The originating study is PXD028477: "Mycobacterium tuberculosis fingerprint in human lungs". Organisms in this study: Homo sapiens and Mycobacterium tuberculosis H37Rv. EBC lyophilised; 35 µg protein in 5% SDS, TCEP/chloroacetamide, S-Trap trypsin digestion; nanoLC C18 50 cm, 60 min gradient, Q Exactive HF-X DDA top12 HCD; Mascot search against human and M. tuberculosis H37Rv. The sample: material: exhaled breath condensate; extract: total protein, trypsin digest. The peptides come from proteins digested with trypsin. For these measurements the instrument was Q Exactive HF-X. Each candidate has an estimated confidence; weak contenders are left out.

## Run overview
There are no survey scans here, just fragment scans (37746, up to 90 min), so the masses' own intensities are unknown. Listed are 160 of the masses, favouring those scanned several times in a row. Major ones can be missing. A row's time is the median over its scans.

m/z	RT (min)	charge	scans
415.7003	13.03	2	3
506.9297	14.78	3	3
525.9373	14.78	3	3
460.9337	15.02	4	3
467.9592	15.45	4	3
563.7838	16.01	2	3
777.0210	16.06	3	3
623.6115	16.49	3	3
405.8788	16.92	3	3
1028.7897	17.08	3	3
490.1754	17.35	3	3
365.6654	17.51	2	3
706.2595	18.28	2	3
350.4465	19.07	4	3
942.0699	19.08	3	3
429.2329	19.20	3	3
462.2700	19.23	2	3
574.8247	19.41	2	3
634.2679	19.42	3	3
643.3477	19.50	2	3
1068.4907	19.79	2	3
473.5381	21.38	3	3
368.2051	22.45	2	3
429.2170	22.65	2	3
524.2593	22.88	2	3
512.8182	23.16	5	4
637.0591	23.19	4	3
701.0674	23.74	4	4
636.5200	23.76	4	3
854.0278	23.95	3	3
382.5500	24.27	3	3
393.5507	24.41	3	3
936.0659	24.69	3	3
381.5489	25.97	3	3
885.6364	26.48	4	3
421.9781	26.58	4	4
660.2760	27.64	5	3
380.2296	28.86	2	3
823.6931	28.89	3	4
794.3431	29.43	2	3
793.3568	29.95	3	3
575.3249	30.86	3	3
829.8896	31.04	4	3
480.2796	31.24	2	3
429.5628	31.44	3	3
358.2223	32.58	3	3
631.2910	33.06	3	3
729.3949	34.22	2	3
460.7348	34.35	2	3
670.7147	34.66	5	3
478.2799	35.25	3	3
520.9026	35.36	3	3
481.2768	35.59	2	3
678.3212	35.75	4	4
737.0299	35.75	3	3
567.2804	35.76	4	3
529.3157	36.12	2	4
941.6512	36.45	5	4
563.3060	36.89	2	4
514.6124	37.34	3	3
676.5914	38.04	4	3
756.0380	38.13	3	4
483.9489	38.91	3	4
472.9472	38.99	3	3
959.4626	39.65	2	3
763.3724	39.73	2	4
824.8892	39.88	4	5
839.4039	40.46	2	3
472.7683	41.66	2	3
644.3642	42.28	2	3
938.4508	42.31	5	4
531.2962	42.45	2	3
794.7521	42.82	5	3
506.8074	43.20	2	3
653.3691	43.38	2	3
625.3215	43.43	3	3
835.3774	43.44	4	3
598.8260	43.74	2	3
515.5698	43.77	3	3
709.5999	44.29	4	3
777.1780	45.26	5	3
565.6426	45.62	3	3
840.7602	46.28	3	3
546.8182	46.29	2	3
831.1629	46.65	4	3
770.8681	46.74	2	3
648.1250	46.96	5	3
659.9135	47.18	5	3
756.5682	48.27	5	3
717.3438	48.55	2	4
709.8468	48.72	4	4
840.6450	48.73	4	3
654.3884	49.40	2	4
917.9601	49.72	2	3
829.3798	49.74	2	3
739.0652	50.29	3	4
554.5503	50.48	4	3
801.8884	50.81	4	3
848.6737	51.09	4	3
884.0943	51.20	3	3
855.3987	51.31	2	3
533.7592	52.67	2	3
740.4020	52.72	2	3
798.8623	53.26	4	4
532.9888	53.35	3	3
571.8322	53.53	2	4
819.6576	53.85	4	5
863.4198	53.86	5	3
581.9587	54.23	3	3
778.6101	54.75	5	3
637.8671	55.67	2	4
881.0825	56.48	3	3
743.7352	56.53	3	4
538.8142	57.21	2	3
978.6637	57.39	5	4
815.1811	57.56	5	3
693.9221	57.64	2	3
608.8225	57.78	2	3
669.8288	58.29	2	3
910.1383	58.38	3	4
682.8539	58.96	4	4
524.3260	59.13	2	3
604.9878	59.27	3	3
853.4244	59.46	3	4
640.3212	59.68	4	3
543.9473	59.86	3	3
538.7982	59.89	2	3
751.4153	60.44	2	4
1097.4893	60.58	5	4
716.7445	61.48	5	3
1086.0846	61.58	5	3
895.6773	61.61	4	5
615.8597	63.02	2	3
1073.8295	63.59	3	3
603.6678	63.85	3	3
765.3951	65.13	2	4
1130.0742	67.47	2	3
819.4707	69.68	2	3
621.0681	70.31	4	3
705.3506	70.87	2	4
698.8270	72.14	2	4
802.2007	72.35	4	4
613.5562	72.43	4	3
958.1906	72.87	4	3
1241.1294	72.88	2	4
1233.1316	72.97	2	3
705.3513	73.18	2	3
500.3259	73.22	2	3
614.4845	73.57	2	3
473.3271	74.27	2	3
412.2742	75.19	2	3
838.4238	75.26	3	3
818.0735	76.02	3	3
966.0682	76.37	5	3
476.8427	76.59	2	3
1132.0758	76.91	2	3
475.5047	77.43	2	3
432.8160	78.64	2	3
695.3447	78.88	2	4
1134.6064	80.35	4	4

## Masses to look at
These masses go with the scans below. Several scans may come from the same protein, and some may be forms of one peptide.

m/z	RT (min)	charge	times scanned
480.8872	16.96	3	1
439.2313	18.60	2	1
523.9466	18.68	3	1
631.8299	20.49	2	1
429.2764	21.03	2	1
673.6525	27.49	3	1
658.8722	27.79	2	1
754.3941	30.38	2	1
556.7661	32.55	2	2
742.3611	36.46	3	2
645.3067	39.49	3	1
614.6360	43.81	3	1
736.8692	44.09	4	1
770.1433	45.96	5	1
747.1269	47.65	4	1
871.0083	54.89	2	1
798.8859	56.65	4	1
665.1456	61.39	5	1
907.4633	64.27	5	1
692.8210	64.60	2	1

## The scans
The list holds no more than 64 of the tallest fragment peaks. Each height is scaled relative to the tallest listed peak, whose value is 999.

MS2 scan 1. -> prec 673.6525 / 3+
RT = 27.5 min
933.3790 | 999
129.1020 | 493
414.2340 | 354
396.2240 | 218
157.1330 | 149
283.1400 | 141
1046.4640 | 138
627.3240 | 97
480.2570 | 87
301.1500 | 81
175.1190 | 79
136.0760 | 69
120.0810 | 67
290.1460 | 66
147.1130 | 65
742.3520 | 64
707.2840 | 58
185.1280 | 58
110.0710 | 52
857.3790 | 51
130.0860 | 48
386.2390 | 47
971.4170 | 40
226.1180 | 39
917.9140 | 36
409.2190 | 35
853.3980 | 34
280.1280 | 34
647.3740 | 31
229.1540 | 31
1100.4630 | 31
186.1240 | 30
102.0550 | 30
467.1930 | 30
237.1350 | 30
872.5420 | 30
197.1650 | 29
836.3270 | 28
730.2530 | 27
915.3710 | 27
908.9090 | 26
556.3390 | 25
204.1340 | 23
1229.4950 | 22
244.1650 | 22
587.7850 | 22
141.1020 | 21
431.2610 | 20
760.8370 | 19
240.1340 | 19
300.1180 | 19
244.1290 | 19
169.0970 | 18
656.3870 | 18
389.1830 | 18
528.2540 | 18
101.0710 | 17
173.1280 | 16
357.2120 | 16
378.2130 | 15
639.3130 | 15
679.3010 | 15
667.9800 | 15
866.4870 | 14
Ranking:
1. ALEK[+57.0215]YKEENDDFASFR	fair
Protein: Histidine-rich glycoprotein (HRG, P04196), if the peptide is right
Ion assignments:
102.0550 immonium E
120.0810 immonium F
136.0760 immonium Y
157.1330 a2
175.1190 y1
185.1280 b2
409.2190 y3
480.2570 y4
627.3240 y5
667.9800 p-NH3+++
679.3010 y11++
742.3520 y6
760.8370 y12++
853.3980 y13++
857.3790 y7
908.9090 y14-H2O++
917.9140 y14++
971.4170 y8
1100.4630 y9
1229.4950 y10

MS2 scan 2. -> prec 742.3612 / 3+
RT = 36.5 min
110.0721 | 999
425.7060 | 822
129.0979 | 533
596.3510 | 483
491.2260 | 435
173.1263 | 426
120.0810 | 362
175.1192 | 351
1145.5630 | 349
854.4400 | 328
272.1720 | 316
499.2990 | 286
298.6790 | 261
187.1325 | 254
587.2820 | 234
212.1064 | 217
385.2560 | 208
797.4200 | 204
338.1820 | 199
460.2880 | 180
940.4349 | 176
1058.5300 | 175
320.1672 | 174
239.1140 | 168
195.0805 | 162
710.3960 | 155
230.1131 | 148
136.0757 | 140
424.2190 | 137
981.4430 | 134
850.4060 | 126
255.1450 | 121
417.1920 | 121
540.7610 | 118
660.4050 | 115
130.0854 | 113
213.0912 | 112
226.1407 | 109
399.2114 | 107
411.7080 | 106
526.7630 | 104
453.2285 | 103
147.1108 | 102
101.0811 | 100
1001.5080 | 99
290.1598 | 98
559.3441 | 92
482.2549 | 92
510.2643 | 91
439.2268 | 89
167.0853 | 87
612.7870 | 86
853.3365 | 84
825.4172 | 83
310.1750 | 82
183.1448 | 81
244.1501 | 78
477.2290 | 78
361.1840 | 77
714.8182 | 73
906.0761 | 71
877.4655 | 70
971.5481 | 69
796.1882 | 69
Ranking:
1. KPDVSHGEMVSGFGPIYNYK	firm
Protein: C4b-binding protein alpha chain (C4BPA, P04003)
Ion assignments:
110.0721 immonium H
120.0810 immonium F
130.0854 y1-NH3
136.0757 immonium Y
147.1108 y1
310.1750 y2
361.1840 b7++
399.2114 y6++
417.1920 b8-NH3++
424.2190 y3
425.7060 b8++
491.2260 b9++
540.7610 b10++
587.2820 y4
612.7870 b12++
797.4200 y6
850.4060 b8
854.4400 y7
981.4430 b9
1001.5080 y8
1058.5300 y9
1145.5630 y10

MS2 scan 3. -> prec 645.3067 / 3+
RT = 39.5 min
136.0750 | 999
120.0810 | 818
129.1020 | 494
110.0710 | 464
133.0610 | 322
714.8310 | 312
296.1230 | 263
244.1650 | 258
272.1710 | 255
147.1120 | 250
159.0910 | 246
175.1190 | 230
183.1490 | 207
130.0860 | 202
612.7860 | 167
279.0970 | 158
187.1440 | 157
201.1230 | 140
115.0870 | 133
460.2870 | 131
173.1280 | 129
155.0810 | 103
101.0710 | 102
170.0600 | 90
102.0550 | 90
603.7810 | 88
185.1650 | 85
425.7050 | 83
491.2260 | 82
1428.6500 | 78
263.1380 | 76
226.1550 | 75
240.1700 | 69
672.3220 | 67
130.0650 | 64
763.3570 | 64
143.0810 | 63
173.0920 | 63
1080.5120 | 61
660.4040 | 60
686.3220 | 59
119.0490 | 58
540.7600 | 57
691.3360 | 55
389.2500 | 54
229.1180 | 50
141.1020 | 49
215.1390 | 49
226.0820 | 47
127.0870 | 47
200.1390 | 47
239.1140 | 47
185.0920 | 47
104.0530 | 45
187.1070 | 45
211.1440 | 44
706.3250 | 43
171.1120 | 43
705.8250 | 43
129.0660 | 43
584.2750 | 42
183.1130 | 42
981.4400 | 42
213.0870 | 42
Relative to scan 2, the neutral mass is about 291.16 Da lighter. Shared peaks include scan 2's b8++, b9, b9++, b10++ and b12++. Moved by the same mass: that scan's y3 to 133.0610 (y1 here), y4 to 296.1230 (y2 here).
Ranking:
1. KPDVSHGEMVSGFGPIYN	firm
Protein: C4b-binding protein alpha chain (C4BPA, P04003)
Ion assignments:
102.0550 immonium E
104.0530 immonium M
110.0710 immonium H
120.0810 immonium F
127.0870 int. GP-CO
133.0610 y1
136.0750 immonium Y
155.0810 int. GP
183.1490 int. PI-CO
185.0920 int. PD-CO
187.1070 int. VS
211.1440 int. PI
213.0870 int. PD
226.1550 b2
279.0970 y2-NH3
296.1230 y2
425.7050 b8++
491.2260 b9++
540.7600 b10++
584.2750 b11++
603.7810 b12-H2O++
612.7860 b12++
686.3220 b13++
705.8250 b14-H2O++
706.3250 b14-H2O++ 13C
714.8310 b14++
763.3570 b15++
981.4400 b9
1080.5120 b10
1428.6500 b14

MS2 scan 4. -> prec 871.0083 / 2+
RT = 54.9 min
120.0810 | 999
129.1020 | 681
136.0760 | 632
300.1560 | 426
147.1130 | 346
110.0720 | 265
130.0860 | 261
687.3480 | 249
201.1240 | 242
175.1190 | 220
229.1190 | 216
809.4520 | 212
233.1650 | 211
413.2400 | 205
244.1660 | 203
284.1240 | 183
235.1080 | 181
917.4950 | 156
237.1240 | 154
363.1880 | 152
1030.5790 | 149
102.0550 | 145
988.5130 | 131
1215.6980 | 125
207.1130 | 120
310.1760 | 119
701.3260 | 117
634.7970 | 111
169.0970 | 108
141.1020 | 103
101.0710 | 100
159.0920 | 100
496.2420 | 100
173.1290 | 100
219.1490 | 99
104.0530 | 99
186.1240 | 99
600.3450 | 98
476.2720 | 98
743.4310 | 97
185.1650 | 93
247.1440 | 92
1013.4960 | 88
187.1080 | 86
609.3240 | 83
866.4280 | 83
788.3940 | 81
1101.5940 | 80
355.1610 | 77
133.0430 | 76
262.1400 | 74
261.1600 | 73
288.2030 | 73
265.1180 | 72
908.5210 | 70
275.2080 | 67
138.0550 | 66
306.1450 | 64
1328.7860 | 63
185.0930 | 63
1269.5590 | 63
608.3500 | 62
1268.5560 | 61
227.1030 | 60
Ranking:
1. DIALLK[+57.0215]LSSPAVITDK	good
Protein: Plasminogen (PLG, P00747)
Ion assignments:
129.1020 y1-H2O
130.0860 y1-NH3
147.1130 y1
201.1240 a2
229.1190 b2
262.1400 y2
300.1560 b3
363.1880 y3
413.2400 b4
476.2720 y4
608.3500 y11++
743.4310 y7
917.4950 y9
1030.5790 y10
1215.6980 y11
1328.7860 y12

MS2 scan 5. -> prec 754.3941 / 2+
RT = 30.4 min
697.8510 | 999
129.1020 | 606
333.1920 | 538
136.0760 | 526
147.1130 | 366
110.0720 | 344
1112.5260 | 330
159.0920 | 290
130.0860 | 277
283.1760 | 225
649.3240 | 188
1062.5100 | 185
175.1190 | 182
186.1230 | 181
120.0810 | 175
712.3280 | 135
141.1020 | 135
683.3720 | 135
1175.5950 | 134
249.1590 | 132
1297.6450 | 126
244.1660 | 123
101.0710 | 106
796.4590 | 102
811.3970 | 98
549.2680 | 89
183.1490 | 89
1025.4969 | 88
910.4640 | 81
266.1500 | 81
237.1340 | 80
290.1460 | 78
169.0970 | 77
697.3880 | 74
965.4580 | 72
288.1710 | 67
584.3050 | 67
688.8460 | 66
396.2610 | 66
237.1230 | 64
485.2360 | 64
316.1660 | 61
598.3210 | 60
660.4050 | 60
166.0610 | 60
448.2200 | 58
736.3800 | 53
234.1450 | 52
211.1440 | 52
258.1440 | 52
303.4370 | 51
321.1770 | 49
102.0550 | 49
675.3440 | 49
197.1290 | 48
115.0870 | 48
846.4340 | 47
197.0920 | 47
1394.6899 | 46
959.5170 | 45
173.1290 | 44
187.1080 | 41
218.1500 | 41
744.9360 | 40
Ranking:
1. IPK[+57.0215]SDVVYTDWK	good
Protein: Alpha-1-acid glycoprotein 1 (ORM1, P02763)
Ion assignments:
129.1020 y1-H2O
130.0860 y1-NH3
136.0760 immonium Y
147.1130 y1
159.0920 immonium W
183.1490 a2
211.1440 b2
283.1760 int. PK[+57.0215]
316.1660 y2-NH3
333.1920 y2
396.2610 b3
448.2200 y3
485.2360 int. PK[+57.0215]SD
549.2680 y4
584.3050 int. PK[+57.0215]SDV
598.3210 b5
649.3240 y10++
683.3720 int. PK[+57.0215]SDVV
688.8460 y11-H2O++
697.3880 b6
697.8510 y11++
712.3280 y5
796.4590 b7
811.3970 y6
910.4640 y7
959.5170 b8
1025.4969 y8
1112.5260 y9
1175.5950 b10
1297.6450 y10
1394.6899 y11

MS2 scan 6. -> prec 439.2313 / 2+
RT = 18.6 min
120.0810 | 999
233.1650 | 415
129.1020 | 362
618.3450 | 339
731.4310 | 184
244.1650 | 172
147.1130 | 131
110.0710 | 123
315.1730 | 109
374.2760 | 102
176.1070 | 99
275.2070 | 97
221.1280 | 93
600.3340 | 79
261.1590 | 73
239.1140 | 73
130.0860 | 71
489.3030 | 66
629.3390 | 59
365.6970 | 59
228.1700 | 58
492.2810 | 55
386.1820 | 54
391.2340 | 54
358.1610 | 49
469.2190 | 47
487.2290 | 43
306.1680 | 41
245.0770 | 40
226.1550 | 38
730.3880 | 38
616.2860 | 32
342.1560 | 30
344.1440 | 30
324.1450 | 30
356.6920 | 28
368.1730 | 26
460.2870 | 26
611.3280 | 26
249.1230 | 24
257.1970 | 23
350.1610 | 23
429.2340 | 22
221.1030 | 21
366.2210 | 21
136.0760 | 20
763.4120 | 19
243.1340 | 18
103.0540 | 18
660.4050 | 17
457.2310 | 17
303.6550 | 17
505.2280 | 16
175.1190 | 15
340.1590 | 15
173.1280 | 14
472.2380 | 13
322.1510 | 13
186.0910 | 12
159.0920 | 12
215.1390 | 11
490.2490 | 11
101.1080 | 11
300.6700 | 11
Ranking:
1. FTHTFPK	firm
Protein: Histidine-rich glycoprotein (HRG, P04196)
Ion assignments:
101.1080 immonium K
110.0710 immonium H
120.0810 immonium F
129.1020 y1-H2O
130.0860 y1-NH3
147.1130 y1
221.1030 int. TH-H2O
221.1280 a2
226.1550 y2-H2O
239.1140 int. TH
244.1650 y2
249.1230 b2
306.1680 y5-H2O++
315.1730 y5++
322.1510 int. THT-H2O
340.1590 int. THT
356.6920 y6-H2O++
365.6970 y6++
368.1730 b3-H2O
386.1820 b3
391.2340 y3
469.2190 b4-H2O
487.2290 b4
492.2810 y4
611.3280 y5-H2O
616.2860 b5-H2O
629.3390 y5
730.3880 y6

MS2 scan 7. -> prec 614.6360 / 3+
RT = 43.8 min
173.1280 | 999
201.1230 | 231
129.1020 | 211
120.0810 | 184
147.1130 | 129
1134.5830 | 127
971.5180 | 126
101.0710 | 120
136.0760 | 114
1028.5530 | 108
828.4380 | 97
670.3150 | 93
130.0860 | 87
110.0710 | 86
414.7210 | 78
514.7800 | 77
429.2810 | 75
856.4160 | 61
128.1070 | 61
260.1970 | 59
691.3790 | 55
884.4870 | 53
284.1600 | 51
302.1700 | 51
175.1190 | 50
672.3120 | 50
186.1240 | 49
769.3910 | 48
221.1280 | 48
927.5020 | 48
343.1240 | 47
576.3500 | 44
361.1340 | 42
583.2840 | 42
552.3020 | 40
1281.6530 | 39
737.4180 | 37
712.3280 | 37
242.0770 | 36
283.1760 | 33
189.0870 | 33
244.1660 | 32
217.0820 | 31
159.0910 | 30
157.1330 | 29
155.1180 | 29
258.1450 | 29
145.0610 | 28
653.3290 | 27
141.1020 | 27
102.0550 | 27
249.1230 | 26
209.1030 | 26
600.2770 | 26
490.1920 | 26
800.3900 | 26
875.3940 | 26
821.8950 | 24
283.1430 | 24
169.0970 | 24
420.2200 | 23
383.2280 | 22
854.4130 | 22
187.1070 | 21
Ranking:
1. TVGSDTFYSFK[+57.0215]YEIK	good
Protein: Kininogen-1 (KNG1, P01042)
Ion assignments:
102.0550 immonium E
120.0810 immonium F
129.1020 y1-H2O
130.0860 y1-NH3
136.0760 immonium Y
145.0610 int. GS
147.1130 y1
173.1280 a2
189.0870 int. DT-CO
201.1230 b2
217.0820 int. DT
221.1280 int. TF-CO
249.1230 int. TF
258.1450 b3
260.1970 y2
361.1340 int. GSDT
552.3020 y4
583.2840 int. YSFK[+57.0215]
737.4180 y5
884.4870 y6
971.5180 y7
1134.5830 y8
1281.6530 y9

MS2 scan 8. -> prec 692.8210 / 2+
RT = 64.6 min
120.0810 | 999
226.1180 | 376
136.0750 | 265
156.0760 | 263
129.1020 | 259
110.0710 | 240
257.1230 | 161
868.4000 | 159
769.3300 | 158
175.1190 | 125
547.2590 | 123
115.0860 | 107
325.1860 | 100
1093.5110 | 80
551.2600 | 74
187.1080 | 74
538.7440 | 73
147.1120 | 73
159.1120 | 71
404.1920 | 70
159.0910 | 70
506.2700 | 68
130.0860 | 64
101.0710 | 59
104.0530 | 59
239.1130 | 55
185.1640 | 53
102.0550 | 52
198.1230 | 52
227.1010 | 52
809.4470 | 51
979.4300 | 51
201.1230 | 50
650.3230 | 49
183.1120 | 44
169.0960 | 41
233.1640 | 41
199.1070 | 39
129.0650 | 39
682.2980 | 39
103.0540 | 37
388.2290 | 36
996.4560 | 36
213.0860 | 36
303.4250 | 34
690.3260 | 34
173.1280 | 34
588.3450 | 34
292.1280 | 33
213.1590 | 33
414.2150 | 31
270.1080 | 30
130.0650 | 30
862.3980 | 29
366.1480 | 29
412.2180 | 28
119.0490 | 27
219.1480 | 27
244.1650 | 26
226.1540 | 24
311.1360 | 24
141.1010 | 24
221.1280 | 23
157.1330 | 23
Ranking:
1. SGFPQVSMFFTH	firm
Protein: Histidine-rich glycoprotein (HRG, P04196)
Ion assignments:
101.0710 immonium Q
104.0530 immonium M
110.0710 immonium H
120.0810 immonium F
156.0760 y1
159.1120 int. VS-CO
169.0960 int. VS-H2O
187.1080 int. VS
198.1230 int. PQ-CO
226.1180 int. PQ
239.1130 y2-H2O
257.1230 y2
292.1280 b3
325.1860 int. PQV
366.1480 int. SMF
404.1920 y3
412.2180 int. PQVS
538.7440 y9-NH3++
547.2590 y9++
551.2600 y4
682.2980 y5
690.3260 int. PQVSMF
769.3300 y6
868.4000 y7
979.4300 y8-NH3
996.4560 y8
1093.5110 y9

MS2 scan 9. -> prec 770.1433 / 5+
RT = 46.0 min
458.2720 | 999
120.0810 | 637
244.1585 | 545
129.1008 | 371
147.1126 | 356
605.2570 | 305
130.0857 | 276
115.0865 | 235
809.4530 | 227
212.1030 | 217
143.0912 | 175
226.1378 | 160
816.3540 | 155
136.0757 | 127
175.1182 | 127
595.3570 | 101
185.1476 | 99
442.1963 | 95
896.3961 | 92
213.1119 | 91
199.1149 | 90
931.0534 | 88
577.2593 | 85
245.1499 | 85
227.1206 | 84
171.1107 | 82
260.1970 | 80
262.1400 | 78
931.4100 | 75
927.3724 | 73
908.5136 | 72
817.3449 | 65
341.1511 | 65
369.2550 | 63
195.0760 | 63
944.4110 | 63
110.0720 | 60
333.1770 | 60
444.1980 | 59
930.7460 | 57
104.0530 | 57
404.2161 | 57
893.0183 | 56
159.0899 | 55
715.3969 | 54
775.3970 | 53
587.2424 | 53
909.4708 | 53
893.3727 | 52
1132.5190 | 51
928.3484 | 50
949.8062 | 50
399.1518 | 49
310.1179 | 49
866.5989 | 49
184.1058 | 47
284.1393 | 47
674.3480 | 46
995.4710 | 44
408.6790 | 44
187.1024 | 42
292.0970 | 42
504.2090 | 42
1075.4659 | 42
Ranking:
1. TPENYPNAGLTM[+15.9949]NYCRNPDADKGPWCFTTDPSVR	tentative
2. TPENYPNAGLTMNYCRNPDADKGPW[+15.9949]CFTTDPSVR	speculative
3. TPENYPNAGLTMNYCRNPDADKGP[+15.9949]WCFTTDPSVR	speculative
4. TPENYPNAGLTMNYCRNP[+15.9949]DADKGPWCFTTDPSVR	speculative
Protein: Plasminogen (PLG, P00747)
Ion assignments for the leading candidate:
104.0530 immonium M
120.0810 immonium F
136.0757 immonium Y
159.0899 immonium W
171.1107 a2
175.1182 y1
399.1518 int. PDAD
442.1963 b4
458.2720 y4
504.2090 int. PENY
577.2593 a5
587.2424 b5-H2O
605.2570 b5
674.3480 y6
775.3970 y7
816.3540 b7
930.7460 y24+++
944.4110 b9
1075.4659 b19-H2O++

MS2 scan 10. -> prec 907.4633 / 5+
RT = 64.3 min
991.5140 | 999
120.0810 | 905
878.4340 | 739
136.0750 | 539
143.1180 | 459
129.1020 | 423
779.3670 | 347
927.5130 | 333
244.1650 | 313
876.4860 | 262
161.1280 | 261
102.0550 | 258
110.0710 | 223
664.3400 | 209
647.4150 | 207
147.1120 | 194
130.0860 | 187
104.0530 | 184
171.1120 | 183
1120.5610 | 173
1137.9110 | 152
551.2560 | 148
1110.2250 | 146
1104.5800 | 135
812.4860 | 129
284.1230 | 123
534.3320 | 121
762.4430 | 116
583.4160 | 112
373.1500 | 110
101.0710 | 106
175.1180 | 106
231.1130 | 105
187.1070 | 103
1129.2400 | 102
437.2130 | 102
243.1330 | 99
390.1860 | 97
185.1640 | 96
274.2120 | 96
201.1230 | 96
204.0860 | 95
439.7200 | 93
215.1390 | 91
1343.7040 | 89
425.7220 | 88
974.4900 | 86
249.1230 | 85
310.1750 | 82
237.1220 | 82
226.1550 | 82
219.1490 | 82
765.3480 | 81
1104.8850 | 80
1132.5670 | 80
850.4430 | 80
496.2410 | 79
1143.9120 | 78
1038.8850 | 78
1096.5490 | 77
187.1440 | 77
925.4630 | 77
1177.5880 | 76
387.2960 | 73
Ranking:
1. LGEHNIDVLEGNEQFINAAK[+58.0055]IITHPNFNGNTLDNDIMLIK	speculative
Protein: Trypsin (P00761, Sus scrofa), a common contaminant, if the peptide is right
Ion assignments:
101.0710 immonium Q
102.0550 immonium E
104.0530 immonium M
110.0710 immonium H
120.0810 immonium F
129.1020 y1-H2O
130.0860 y1-NH3
143.1180 a2
147.1120 y1
171.1120 b2
187.1440 y3++
215.1390 int. IT
243.1330 int. LE
390.1860 b7++
437.2130 b4
439.7200 b8++
551.2560 b5
664.3400 b6
779.3670 b7
850.4430 a8
878.4340 b8
974.4900 b9-NH3
991.5140 b9
1120.5610 b10
1177.5880 b11

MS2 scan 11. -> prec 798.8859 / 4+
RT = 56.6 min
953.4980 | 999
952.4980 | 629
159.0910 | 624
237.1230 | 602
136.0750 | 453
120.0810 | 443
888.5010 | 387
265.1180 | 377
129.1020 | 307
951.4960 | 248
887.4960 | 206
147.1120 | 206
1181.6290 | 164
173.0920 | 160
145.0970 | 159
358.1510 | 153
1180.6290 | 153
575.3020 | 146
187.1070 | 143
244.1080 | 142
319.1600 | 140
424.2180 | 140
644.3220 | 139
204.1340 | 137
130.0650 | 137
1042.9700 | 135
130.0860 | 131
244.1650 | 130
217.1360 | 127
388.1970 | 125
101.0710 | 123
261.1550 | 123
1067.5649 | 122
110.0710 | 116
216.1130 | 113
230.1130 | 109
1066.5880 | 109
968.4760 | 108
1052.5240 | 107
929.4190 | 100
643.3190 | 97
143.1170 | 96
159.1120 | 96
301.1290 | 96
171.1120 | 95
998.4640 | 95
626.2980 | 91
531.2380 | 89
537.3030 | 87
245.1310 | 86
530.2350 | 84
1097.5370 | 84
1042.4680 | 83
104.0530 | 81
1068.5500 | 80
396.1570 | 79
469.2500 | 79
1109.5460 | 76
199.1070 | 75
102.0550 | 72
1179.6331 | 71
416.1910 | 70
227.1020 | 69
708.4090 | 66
Ranking:
1. TYMLAFDVNDEKNWGLSVYADK[+57.0215]PETTK	speculative
2. TYMLAFDVNDEK[+57.0215]NWGLSVYADKPETTK	speculative
3. TYMLAFD[+57.0215]VNDEKNWGLSVYADKPETTK	speculative
Protein: Alpha-1-acid glycoprotein 1 (ORM1, P02763), if the peptide is right
Ion assignments for the leading candidate:
102.0550 immonium E
104.0530 immonium M
120.0810 immonium F
129.1020 y1-H2O
130.0860 y1-NH3
136.0750 immonium Y
147.1120 y1
159.0910 immonium W
237.1230 a2
265.1180 b2
358.1510 int. NWG
396.1570 b3
575.3020 y5
1109.5460 y9

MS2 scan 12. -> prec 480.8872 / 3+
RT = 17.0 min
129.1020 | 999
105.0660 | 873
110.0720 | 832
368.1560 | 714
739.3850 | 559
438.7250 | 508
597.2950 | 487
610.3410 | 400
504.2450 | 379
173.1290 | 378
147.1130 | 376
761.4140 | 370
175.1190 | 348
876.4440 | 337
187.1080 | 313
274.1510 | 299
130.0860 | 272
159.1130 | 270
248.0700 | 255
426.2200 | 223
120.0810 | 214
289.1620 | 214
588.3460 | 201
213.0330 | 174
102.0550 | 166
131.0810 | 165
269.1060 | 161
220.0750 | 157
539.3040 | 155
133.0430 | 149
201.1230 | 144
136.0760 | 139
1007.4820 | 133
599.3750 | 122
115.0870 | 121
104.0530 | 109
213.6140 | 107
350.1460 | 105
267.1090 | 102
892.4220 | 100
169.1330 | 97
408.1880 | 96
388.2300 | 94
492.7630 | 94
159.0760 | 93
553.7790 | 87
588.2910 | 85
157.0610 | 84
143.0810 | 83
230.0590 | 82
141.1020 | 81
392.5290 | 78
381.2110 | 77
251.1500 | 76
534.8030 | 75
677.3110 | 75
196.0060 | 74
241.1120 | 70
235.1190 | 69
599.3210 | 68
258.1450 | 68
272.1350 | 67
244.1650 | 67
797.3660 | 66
Ranking:
1. SC[+57.0215]SVMHEALHNR	firm
Protein: Immunoglobulin heavy constant gamma 3 (IGHG3, P01860)
Ion assignments:
102.0550 immonium E
104.0530 immonium M
110.0720 immonium H
133.0430 immonium C(cam)
175.1190 y1
213.6140 y3++
220.0750 a2
230.0590 b2-H2O
248.0700 b2
272.1350 y2-NH3
289.1620 y2
426.2200 y3
438.7250 y7++
504.2450 y8++
539.3040 y4
553.7790 y9++
588.2910 y10-H2O++
597.2950 y10++
610.3410 y5
677.3110 y11++
739.3850 y6
876.4440 y7
1007.4820 y8

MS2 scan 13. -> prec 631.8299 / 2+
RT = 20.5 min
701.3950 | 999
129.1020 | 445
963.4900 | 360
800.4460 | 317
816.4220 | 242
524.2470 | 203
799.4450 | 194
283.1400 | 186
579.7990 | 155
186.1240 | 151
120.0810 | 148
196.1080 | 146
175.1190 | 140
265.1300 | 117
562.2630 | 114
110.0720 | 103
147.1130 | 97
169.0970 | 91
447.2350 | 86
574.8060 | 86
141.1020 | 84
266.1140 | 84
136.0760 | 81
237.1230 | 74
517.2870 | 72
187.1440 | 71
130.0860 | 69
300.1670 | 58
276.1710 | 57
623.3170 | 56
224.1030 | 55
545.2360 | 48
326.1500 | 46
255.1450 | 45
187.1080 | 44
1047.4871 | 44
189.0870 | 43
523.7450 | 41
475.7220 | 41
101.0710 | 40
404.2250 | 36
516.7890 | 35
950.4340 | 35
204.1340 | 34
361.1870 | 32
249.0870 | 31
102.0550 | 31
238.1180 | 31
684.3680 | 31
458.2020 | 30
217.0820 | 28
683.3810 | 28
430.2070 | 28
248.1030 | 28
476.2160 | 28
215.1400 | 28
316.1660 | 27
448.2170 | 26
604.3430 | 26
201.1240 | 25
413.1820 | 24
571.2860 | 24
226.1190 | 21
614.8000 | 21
Ranking:
1. NK[+57.0215]FDPSLTQR	fair
Protein: Alpha-2-antiplasmin (SERPINF2, P08697), if the peptide is right
Ion assignments:
101.0710 immonium Q
120.0810 immonium F
175.1190 y1
187.1440 int. LT-CO
201.1240 int. SL
215.1400 int. LT
283.1400 b2-NH3
300.1670 b2
404.2250 y3
430.2070 b3-NH3
447.2350 b3
448.2170 int. K[+57.0215]FD
545.2360 b4-NH3
562.2630 b4
574.8060 y9++
604.3430 y5
623.3170 p-NH3++
683.3810 y6-H2O
684.3680 y6-NH3
701.3950 y6
816.4220 y7
963.4900 y8

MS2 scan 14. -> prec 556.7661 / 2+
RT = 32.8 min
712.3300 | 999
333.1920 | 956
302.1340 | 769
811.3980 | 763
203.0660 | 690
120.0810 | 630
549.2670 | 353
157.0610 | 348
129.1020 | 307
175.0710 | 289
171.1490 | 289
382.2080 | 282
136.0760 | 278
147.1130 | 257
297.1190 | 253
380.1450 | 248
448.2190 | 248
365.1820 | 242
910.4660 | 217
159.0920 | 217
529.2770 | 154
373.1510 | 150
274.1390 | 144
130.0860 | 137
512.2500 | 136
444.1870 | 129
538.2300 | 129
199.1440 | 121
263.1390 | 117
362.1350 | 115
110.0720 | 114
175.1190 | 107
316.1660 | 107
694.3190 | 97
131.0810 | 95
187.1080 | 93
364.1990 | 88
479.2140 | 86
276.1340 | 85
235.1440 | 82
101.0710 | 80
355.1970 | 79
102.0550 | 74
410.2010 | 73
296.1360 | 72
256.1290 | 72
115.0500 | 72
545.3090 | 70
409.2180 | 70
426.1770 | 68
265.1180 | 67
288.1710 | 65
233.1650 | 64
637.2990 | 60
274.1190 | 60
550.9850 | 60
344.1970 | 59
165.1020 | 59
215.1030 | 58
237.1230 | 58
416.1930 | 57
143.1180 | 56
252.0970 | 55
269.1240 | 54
Compared with scan 5, this peptide measures about 395.26 Da lighter. Shared peaks include that scan's y1, y2, y3, y4, y5, y6 and y7. Shifted by that mass: scan 5's b5 to 203.0660 (b2 here), b6 to 302.1340 (b3 here).
Ranking:
1. SDVVYTDWK	firm
Protein: Alpha-1-acid glycoprotein 1 (ORM1, P02763)
Ion assignments:
129.1020 y1-H2O
130.0860 y1-NH3
136.0760 immonium Y
147.1130 y1
159.0920 immonium W
171.1490 int. VV-CO
175.0710 a2
187.1080 int. DV-CO
199.1440 int. VV
203.0660 b2
215.1030 int. DV
235.1440 int. VY-CO
237.1230 int. YT-CO
263.1390 int. VY
265.1180 int. YT
274.1390 a3
302.1340 b3
316.1660 y2-NH3
333.1920 y2
362.1350 int. YTD-H2O
380.1450 int. YTD
448.2190 y3
479.2140 int. VYTD
549.2670 y4
694.3190 y5-H2O
712.3300 y5
811.3980 y6
910.4660 y7

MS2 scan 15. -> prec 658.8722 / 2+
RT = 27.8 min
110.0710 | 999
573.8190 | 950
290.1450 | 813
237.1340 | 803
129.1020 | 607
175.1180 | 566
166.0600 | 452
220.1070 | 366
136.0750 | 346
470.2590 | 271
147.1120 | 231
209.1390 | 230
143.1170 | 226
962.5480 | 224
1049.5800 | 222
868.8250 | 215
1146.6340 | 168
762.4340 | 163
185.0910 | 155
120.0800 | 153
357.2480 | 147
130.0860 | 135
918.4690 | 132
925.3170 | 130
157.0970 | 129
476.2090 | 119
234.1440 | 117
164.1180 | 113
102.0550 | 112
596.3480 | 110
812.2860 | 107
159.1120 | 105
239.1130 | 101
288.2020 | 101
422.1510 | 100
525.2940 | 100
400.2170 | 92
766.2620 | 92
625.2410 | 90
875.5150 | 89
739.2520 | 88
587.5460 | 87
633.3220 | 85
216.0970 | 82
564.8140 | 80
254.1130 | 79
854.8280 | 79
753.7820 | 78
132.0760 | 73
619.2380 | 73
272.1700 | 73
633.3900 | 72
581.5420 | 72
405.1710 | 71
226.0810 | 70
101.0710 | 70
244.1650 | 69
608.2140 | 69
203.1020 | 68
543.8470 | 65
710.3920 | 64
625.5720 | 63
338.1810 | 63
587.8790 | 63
Ranking:
1. GLPSSIEK[+57.0215]TISK	fair
Protein: Immunoglobulin heavy constant gamma 4 (IGHG4, P01861), if the peptide is right
Ion assignments:
102.0550 immonium E
129.1020 y1-H2O
130.0860 y1-NH3
143.1170 a2
147.1120 y1
234.1440 y2
525.2940 y9++
564.8140 y10-H2O++
573.8190 y10++
633.3900 y5
762.4340 y6
875.5150 y7
962.5480 y8
1049.5800 y9
1146.6340 y10

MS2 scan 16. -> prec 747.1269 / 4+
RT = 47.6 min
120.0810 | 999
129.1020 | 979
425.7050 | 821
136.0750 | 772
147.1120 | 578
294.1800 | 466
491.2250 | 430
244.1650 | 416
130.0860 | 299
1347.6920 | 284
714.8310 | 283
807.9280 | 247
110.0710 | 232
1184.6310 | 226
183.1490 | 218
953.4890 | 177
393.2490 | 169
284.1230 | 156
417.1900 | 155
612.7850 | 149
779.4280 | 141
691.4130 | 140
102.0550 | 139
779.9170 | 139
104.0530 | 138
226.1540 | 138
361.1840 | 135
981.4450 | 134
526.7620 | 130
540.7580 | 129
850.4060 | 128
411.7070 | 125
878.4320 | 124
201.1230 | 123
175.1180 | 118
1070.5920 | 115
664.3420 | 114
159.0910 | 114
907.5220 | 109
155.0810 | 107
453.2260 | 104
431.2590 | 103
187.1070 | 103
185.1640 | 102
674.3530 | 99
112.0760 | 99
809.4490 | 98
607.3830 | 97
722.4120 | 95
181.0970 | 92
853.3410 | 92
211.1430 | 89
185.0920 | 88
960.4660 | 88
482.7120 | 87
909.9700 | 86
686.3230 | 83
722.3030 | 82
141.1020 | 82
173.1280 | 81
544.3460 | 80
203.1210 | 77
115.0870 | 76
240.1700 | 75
Compared with scan 2, this peptide measures about 760.42 Da heavier. Shared peaks include scan 2's b7++, b8, b8++, b9, b9++, b10++, b12++ and y1. Moved by the same mass, divided by the ion's charge: scan 2's y2 to 1070.5920 (y8 here), y3 to 1184.6310 (y9 here), y4 to 1347.6920 (y10 here), y6++ to 779.4280 (y12++ here).
Ranking:
1. KPDVSHGEMVSGFGPIYNYK[+57.0215]DTIVFK	fair
Protein: C4b-binding protein alpha chain (C4BPA, P04003), if the peptide is right
Ion assignments:
102.0550 immonium E
104.0530 immonium M
110.0710 immonium H
120.0810 immonium F
129.1020 y1-H2O
130.0860 y1-NH3
136.0750 immonium Y
147.1120 y1
155.0810 int. GP
183.1490 int. PI-CO
187.1070 int. VS
211.1430 int. PI
226.1540 b2
294.1800 y2
361.1840 b7++
393.2490 y3
417.1900 b8-NH3++
425.7050 b8++
482.7120 b9-NH3++
491.2250 b9++
540.7580 b10++
607.3830 y5
612.7850 b12++
664.3420 b6
674.3530 y10++
686.3230 b13++
714.8310 b14++
722.4120 y6
779.4280 y12++
807.9280 y13++
850.4060 b8
907.5220 y7
909.9700 y15++
953.4890 y16++
981.4450 b9
1070.5920 y8
1184.6310 y9
1347.6920 y10

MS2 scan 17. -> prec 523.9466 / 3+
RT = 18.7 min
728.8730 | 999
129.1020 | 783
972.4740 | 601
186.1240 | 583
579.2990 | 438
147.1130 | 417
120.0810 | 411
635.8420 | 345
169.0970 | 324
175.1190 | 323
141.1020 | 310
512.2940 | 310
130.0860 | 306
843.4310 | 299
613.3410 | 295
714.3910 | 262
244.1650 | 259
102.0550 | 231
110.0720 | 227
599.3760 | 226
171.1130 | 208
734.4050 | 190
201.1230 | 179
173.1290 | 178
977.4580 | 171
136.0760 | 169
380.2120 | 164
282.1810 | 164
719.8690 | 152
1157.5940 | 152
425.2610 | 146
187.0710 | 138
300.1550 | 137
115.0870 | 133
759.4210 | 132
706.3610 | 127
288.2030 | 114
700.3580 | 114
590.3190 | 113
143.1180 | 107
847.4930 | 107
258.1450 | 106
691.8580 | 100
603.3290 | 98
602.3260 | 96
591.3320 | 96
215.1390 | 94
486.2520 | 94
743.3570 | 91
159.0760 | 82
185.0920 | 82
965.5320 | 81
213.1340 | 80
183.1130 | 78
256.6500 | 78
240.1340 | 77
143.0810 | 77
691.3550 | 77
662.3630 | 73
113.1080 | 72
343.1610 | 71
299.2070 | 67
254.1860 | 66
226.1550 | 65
Ranking:
1. IGEIK[+57.0215]EETTSHLR	good
Protein: a variant or close relative of Kininogen-1 (KNG1, P01042)
Ion assignments:
102.0550 immonium E
110.0720 immonium H
143.1180 a2
159.0760 int. GE-CO
171.1130 b2
175.1190 y1
187.0710 int. GE
213.1340 y3++
256.6500 y4++
288.2030 y2
299.2070 int. IK[+57.0215]
300.1550 b3
425.2610 y3
486.2520 y12+++
512.2940 y4
579.2990 y9++
613.3410 y5
635.8420 y10++
691.3550 y11-H2O++
691.8580 y11-H2O++ 13C
700.3580 y11++
714.3910 y6
719.8690 y12-H2O++
728.8730 y12++
843.4310 y7
972.4740 y8
1157.5940 y9

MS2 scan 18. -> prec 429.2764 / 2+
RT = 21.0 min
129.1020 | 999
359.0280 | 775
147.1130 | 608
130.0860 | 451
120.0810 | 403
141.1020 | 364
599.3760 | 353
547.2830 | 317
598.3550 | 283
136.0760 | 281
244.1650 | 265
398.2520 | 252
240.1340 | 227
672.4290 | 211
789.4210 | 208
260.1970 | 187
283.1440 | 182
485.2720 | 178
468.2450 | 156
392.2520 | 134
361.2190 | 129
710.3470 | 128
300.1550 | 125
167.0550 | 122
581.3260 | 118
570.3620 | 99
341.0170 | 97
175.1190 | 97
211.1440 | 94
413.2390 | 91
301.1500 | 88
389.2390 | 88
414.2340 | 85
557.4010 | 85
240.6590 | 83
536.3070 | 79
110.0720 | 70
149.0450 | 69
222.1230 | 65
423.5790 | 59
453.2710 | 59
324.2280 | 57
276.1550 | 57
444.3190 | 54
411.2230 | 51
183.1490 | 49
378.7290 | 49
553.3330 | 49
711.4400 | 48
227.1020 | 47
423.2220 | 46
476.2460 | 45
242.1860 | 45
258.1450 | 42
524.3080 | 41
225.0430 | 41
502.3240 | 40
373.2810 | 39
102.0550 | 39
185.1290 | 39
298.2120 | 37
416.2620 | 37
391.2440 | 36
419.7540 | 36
Ranking:
1. K[+57.0215]DIALLK	fair
2. [+57.0215]-KDIALLK	speculative
Protein: Plasminogen (PLG, P00747) (or a close relative)
Ion assignments for the leading candidate:
129.1020 y1-H2O
130.0860 y1-NH3
147.1130 y1
242.1860 y2-H2O
260.1970 y2
298.2120 int. IAL
300.1550 int. DIA
301.1500 b2
373.2810 y3
413.2390 int. DIAL
414.2340 b3
444.3190 y4
468.2450 b4-NH3
485.2720 b4
557.4010 y5
570.3620 a5
581.3260 b5-NH3
598.3550 b5
672.4290 y6
711.4400 b6

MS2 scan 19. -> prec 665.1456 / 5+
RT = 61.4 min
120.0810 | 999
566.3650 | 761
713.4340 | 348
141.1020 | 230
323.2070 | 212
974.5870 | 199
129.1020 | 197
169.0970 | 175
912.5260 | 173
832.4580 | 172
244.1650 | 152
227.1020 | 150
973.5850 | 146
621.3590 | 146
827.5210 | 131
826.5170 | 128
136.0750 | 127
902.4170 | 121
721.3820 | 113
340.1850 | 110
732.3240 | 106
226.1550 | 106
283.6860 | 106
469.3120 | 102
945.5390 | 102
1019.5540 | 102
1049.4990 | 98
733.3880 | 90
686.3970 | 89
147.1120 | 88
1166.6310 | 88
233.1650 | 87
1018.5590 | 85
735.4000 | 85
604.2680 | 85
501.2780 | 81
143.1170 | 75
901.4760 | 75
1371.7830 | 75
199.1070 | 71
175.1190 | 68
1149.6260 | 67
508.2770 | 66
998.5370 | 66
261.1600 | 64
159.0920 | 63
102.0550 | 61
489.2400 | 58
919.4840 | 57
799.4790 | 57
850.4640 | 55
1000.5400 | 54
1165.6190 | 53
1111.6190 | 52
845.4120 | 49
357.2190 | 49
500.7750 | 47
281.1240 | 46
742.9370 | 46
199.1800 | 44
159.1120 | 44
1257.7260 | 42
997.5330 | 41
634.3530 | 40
Ranking:
1. SC[+57.0215]DTPPPC[+57.0215]PRC[+57.0215]PAPELLGGPSVFLFPPKPK picked at isotope +3	tentative
Protein: Immunoglobulin heavy constant gamma 3 (IGHG3, P01860), if the peptide is right
Ion assignments:
102.0550 immonium E
120.0810 immonium F
129.1020 y1-H2O
147.1120 y1
226.1550 y2-H2O
244.1650 y2
283.6860 y5++
323.2070 int. PPK
340.1850 int. PEL
357.2190 y6++
469.3120 y4
508.2770 int. PAPEL
566.3650 y5
621.3590 int. PAPELL
713.4340 y6
826.5170 y7
827.5210 y7 13C
973.5850 y8
974.5870 y8 13C

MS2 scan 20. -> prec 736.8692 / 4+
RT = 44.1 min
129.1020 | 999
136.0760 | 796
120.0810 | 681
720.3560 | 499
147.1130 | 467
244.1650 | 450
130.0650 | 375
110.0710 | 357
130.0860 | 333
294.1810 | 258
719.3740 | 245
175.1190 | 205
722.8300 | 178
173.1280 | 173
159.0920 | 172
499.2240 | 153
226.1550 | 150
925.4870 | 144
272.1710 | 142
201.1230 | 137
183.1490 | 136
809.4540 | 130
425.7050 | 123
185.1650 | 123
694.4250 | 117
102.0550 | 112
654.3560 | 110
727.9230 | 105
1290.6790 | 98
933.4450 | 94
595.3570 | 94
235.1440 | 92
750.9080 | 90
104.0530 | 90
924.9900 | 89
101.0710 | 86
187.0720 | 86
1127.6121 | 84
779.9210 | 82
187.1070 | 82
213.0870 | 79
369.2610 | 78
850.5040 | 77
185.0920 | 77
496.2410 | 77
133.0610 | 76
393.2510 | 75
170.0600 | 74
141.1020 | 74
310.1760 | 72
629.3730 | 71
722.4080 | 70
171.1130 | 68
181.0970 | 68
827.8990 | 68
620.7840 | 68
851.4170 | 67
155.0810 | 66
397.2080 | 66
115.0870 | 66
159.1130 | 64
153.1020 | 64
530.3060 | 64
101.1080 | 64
Ranking:
1. KPDVSHGEM[+15.9949]VSGFGPIYNYKDTIVFK	firm
Protein: C4b-binding protein alpha chain (C4BPA, P04003)
Ion assignments:
101.1080 a1
102.0550 immonium E
104.0530 immonium M
110.0710 immonium H
120.0810 immonium F
129.1020 y1-H2O
130.0860 y1-NH3
136.0760 immonium Y
147.1130 y1
155.0810 int. GP
159.1130 int. VS-CO
185.0920 int. PD-CO
187.0720 int. GE
187.1070 int. VS
213.0870 int. PD
226.1550 b2
294.1810 y2
393.2510 y3
425.7050 b8++
499.2240 b9++
620.7840 b12++
722.4080 y6
722.8300 b14++
750.9080 y12++
827.8990 b16++
850.5040 y7
851.4170 b23+++
933.4450 b9-CH4SO
1127.6121 y9
1290.6790 y10

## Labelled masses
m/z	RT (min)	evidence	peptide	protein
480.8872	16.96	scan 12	SC[+57.0215]SVMHEALHNR	IGHG3
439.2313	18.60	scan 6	FTHTFPK	HRG
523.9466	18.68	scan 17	IGEIK[+57.0215]EETTSHLR	a variant or close relative of KNG1
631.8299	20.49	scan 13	NK[+57.0215]FDPSLTQR (uncertain)	SERPINF2, if the peptide is right
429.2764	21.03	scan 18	K[+57.0215]DIALLK (site uncertain)	PLG (or a close relative)
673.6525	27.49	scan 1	ALEK[+57.0215]YKEENDDFASFR (uncertain)	HRG, if the peptide is right
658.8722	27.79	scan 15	GLPSSIEK[+57.0215]TISK (uncertain)	IGHG4, if the peptide is right
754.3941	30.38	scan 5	IPK[+57.0215]SDVVYTDWK	ORM1
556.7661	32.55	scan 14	SDVVYTDWK	ORM1
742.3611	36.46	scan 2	KPDVSHGEMVSGFGPIYNYK	C4BPA
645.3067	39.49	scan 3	KPDVSHGEMVSGFGPIYN	C4BPA
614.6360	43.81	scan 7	TVGSDTFYSFK[+57.0215]YEIK	KNG1
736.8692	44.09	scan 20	KPDVSHGEM[+15.9949]VSGFGPIYNYKDTIVFK	C4BPA
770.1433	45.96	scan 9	TPENYPNAGLTM[+15.9949]NYCRNPDADKGPWCFTTDPSVR (site uncertain)	PLG
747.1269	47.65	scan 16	KPDVSHGEMVSGFGPIYNYK[+57.0215]DTIVFK (uncertain)	C4BPA, if the peptide is right
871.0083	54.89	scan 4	DIALLK[+57.0215]LSSPAVITDK	PLG
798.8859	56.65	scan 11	TYMLAFDVNDEKNWGLSVYADK[+57.0215]PETTK (only a guess)	ORM1, if the peptide is right
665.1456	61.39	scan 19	SC[+57.0215]DTPPPC[+57.0215]PRC[+57.0215]PAPELLGGPSVFLFPPKPK picked at isotope +3 (uncertain)	IGHG3, if the peptide is right
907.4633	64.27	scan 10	LGEHNIDVLEGNEQFINAAK[+58.0055]IITHPNFNGNTLDNDIMLIK (only a guess)	Trypsin (P00761) of Sus scrofa, a contaminant, if the peptide is right
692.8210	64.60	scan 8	SGFPQVSMFFTH	HRG

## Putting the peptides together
- Scans 2, 3 and 20: 3 peptides of C4b-binding protein alpha chain (C4BPA, P04003). These scans cover residues 241-266 of its 597 residues. Scan 16 may belong here too.
- Scans 4, 9 and 18: 3 peptides of Plasminogen (PLG, P00747). These scans cover residues 412-445 and 664-680 of its 810 residues. 1 of the peptides could also come from a close relative.
- Scans 5 and 14: 2 peptides of Alpha-1-acid glycoprotein 1 (ORM1, P02763). These scans cover residues 168-179 of its 201 residues. Scan 11 may belong here too.
- Scans 6 and 8: 2 peptides of Histidine-rich glycoprotein (HRG, P04196). These scans cover residues 510-525 of its 525 residues. Scan 1 may belong here too.
- Scans 7 and 17: 2 peptides of Kininogen-1 (KNG1, P01042) or of its close relatives.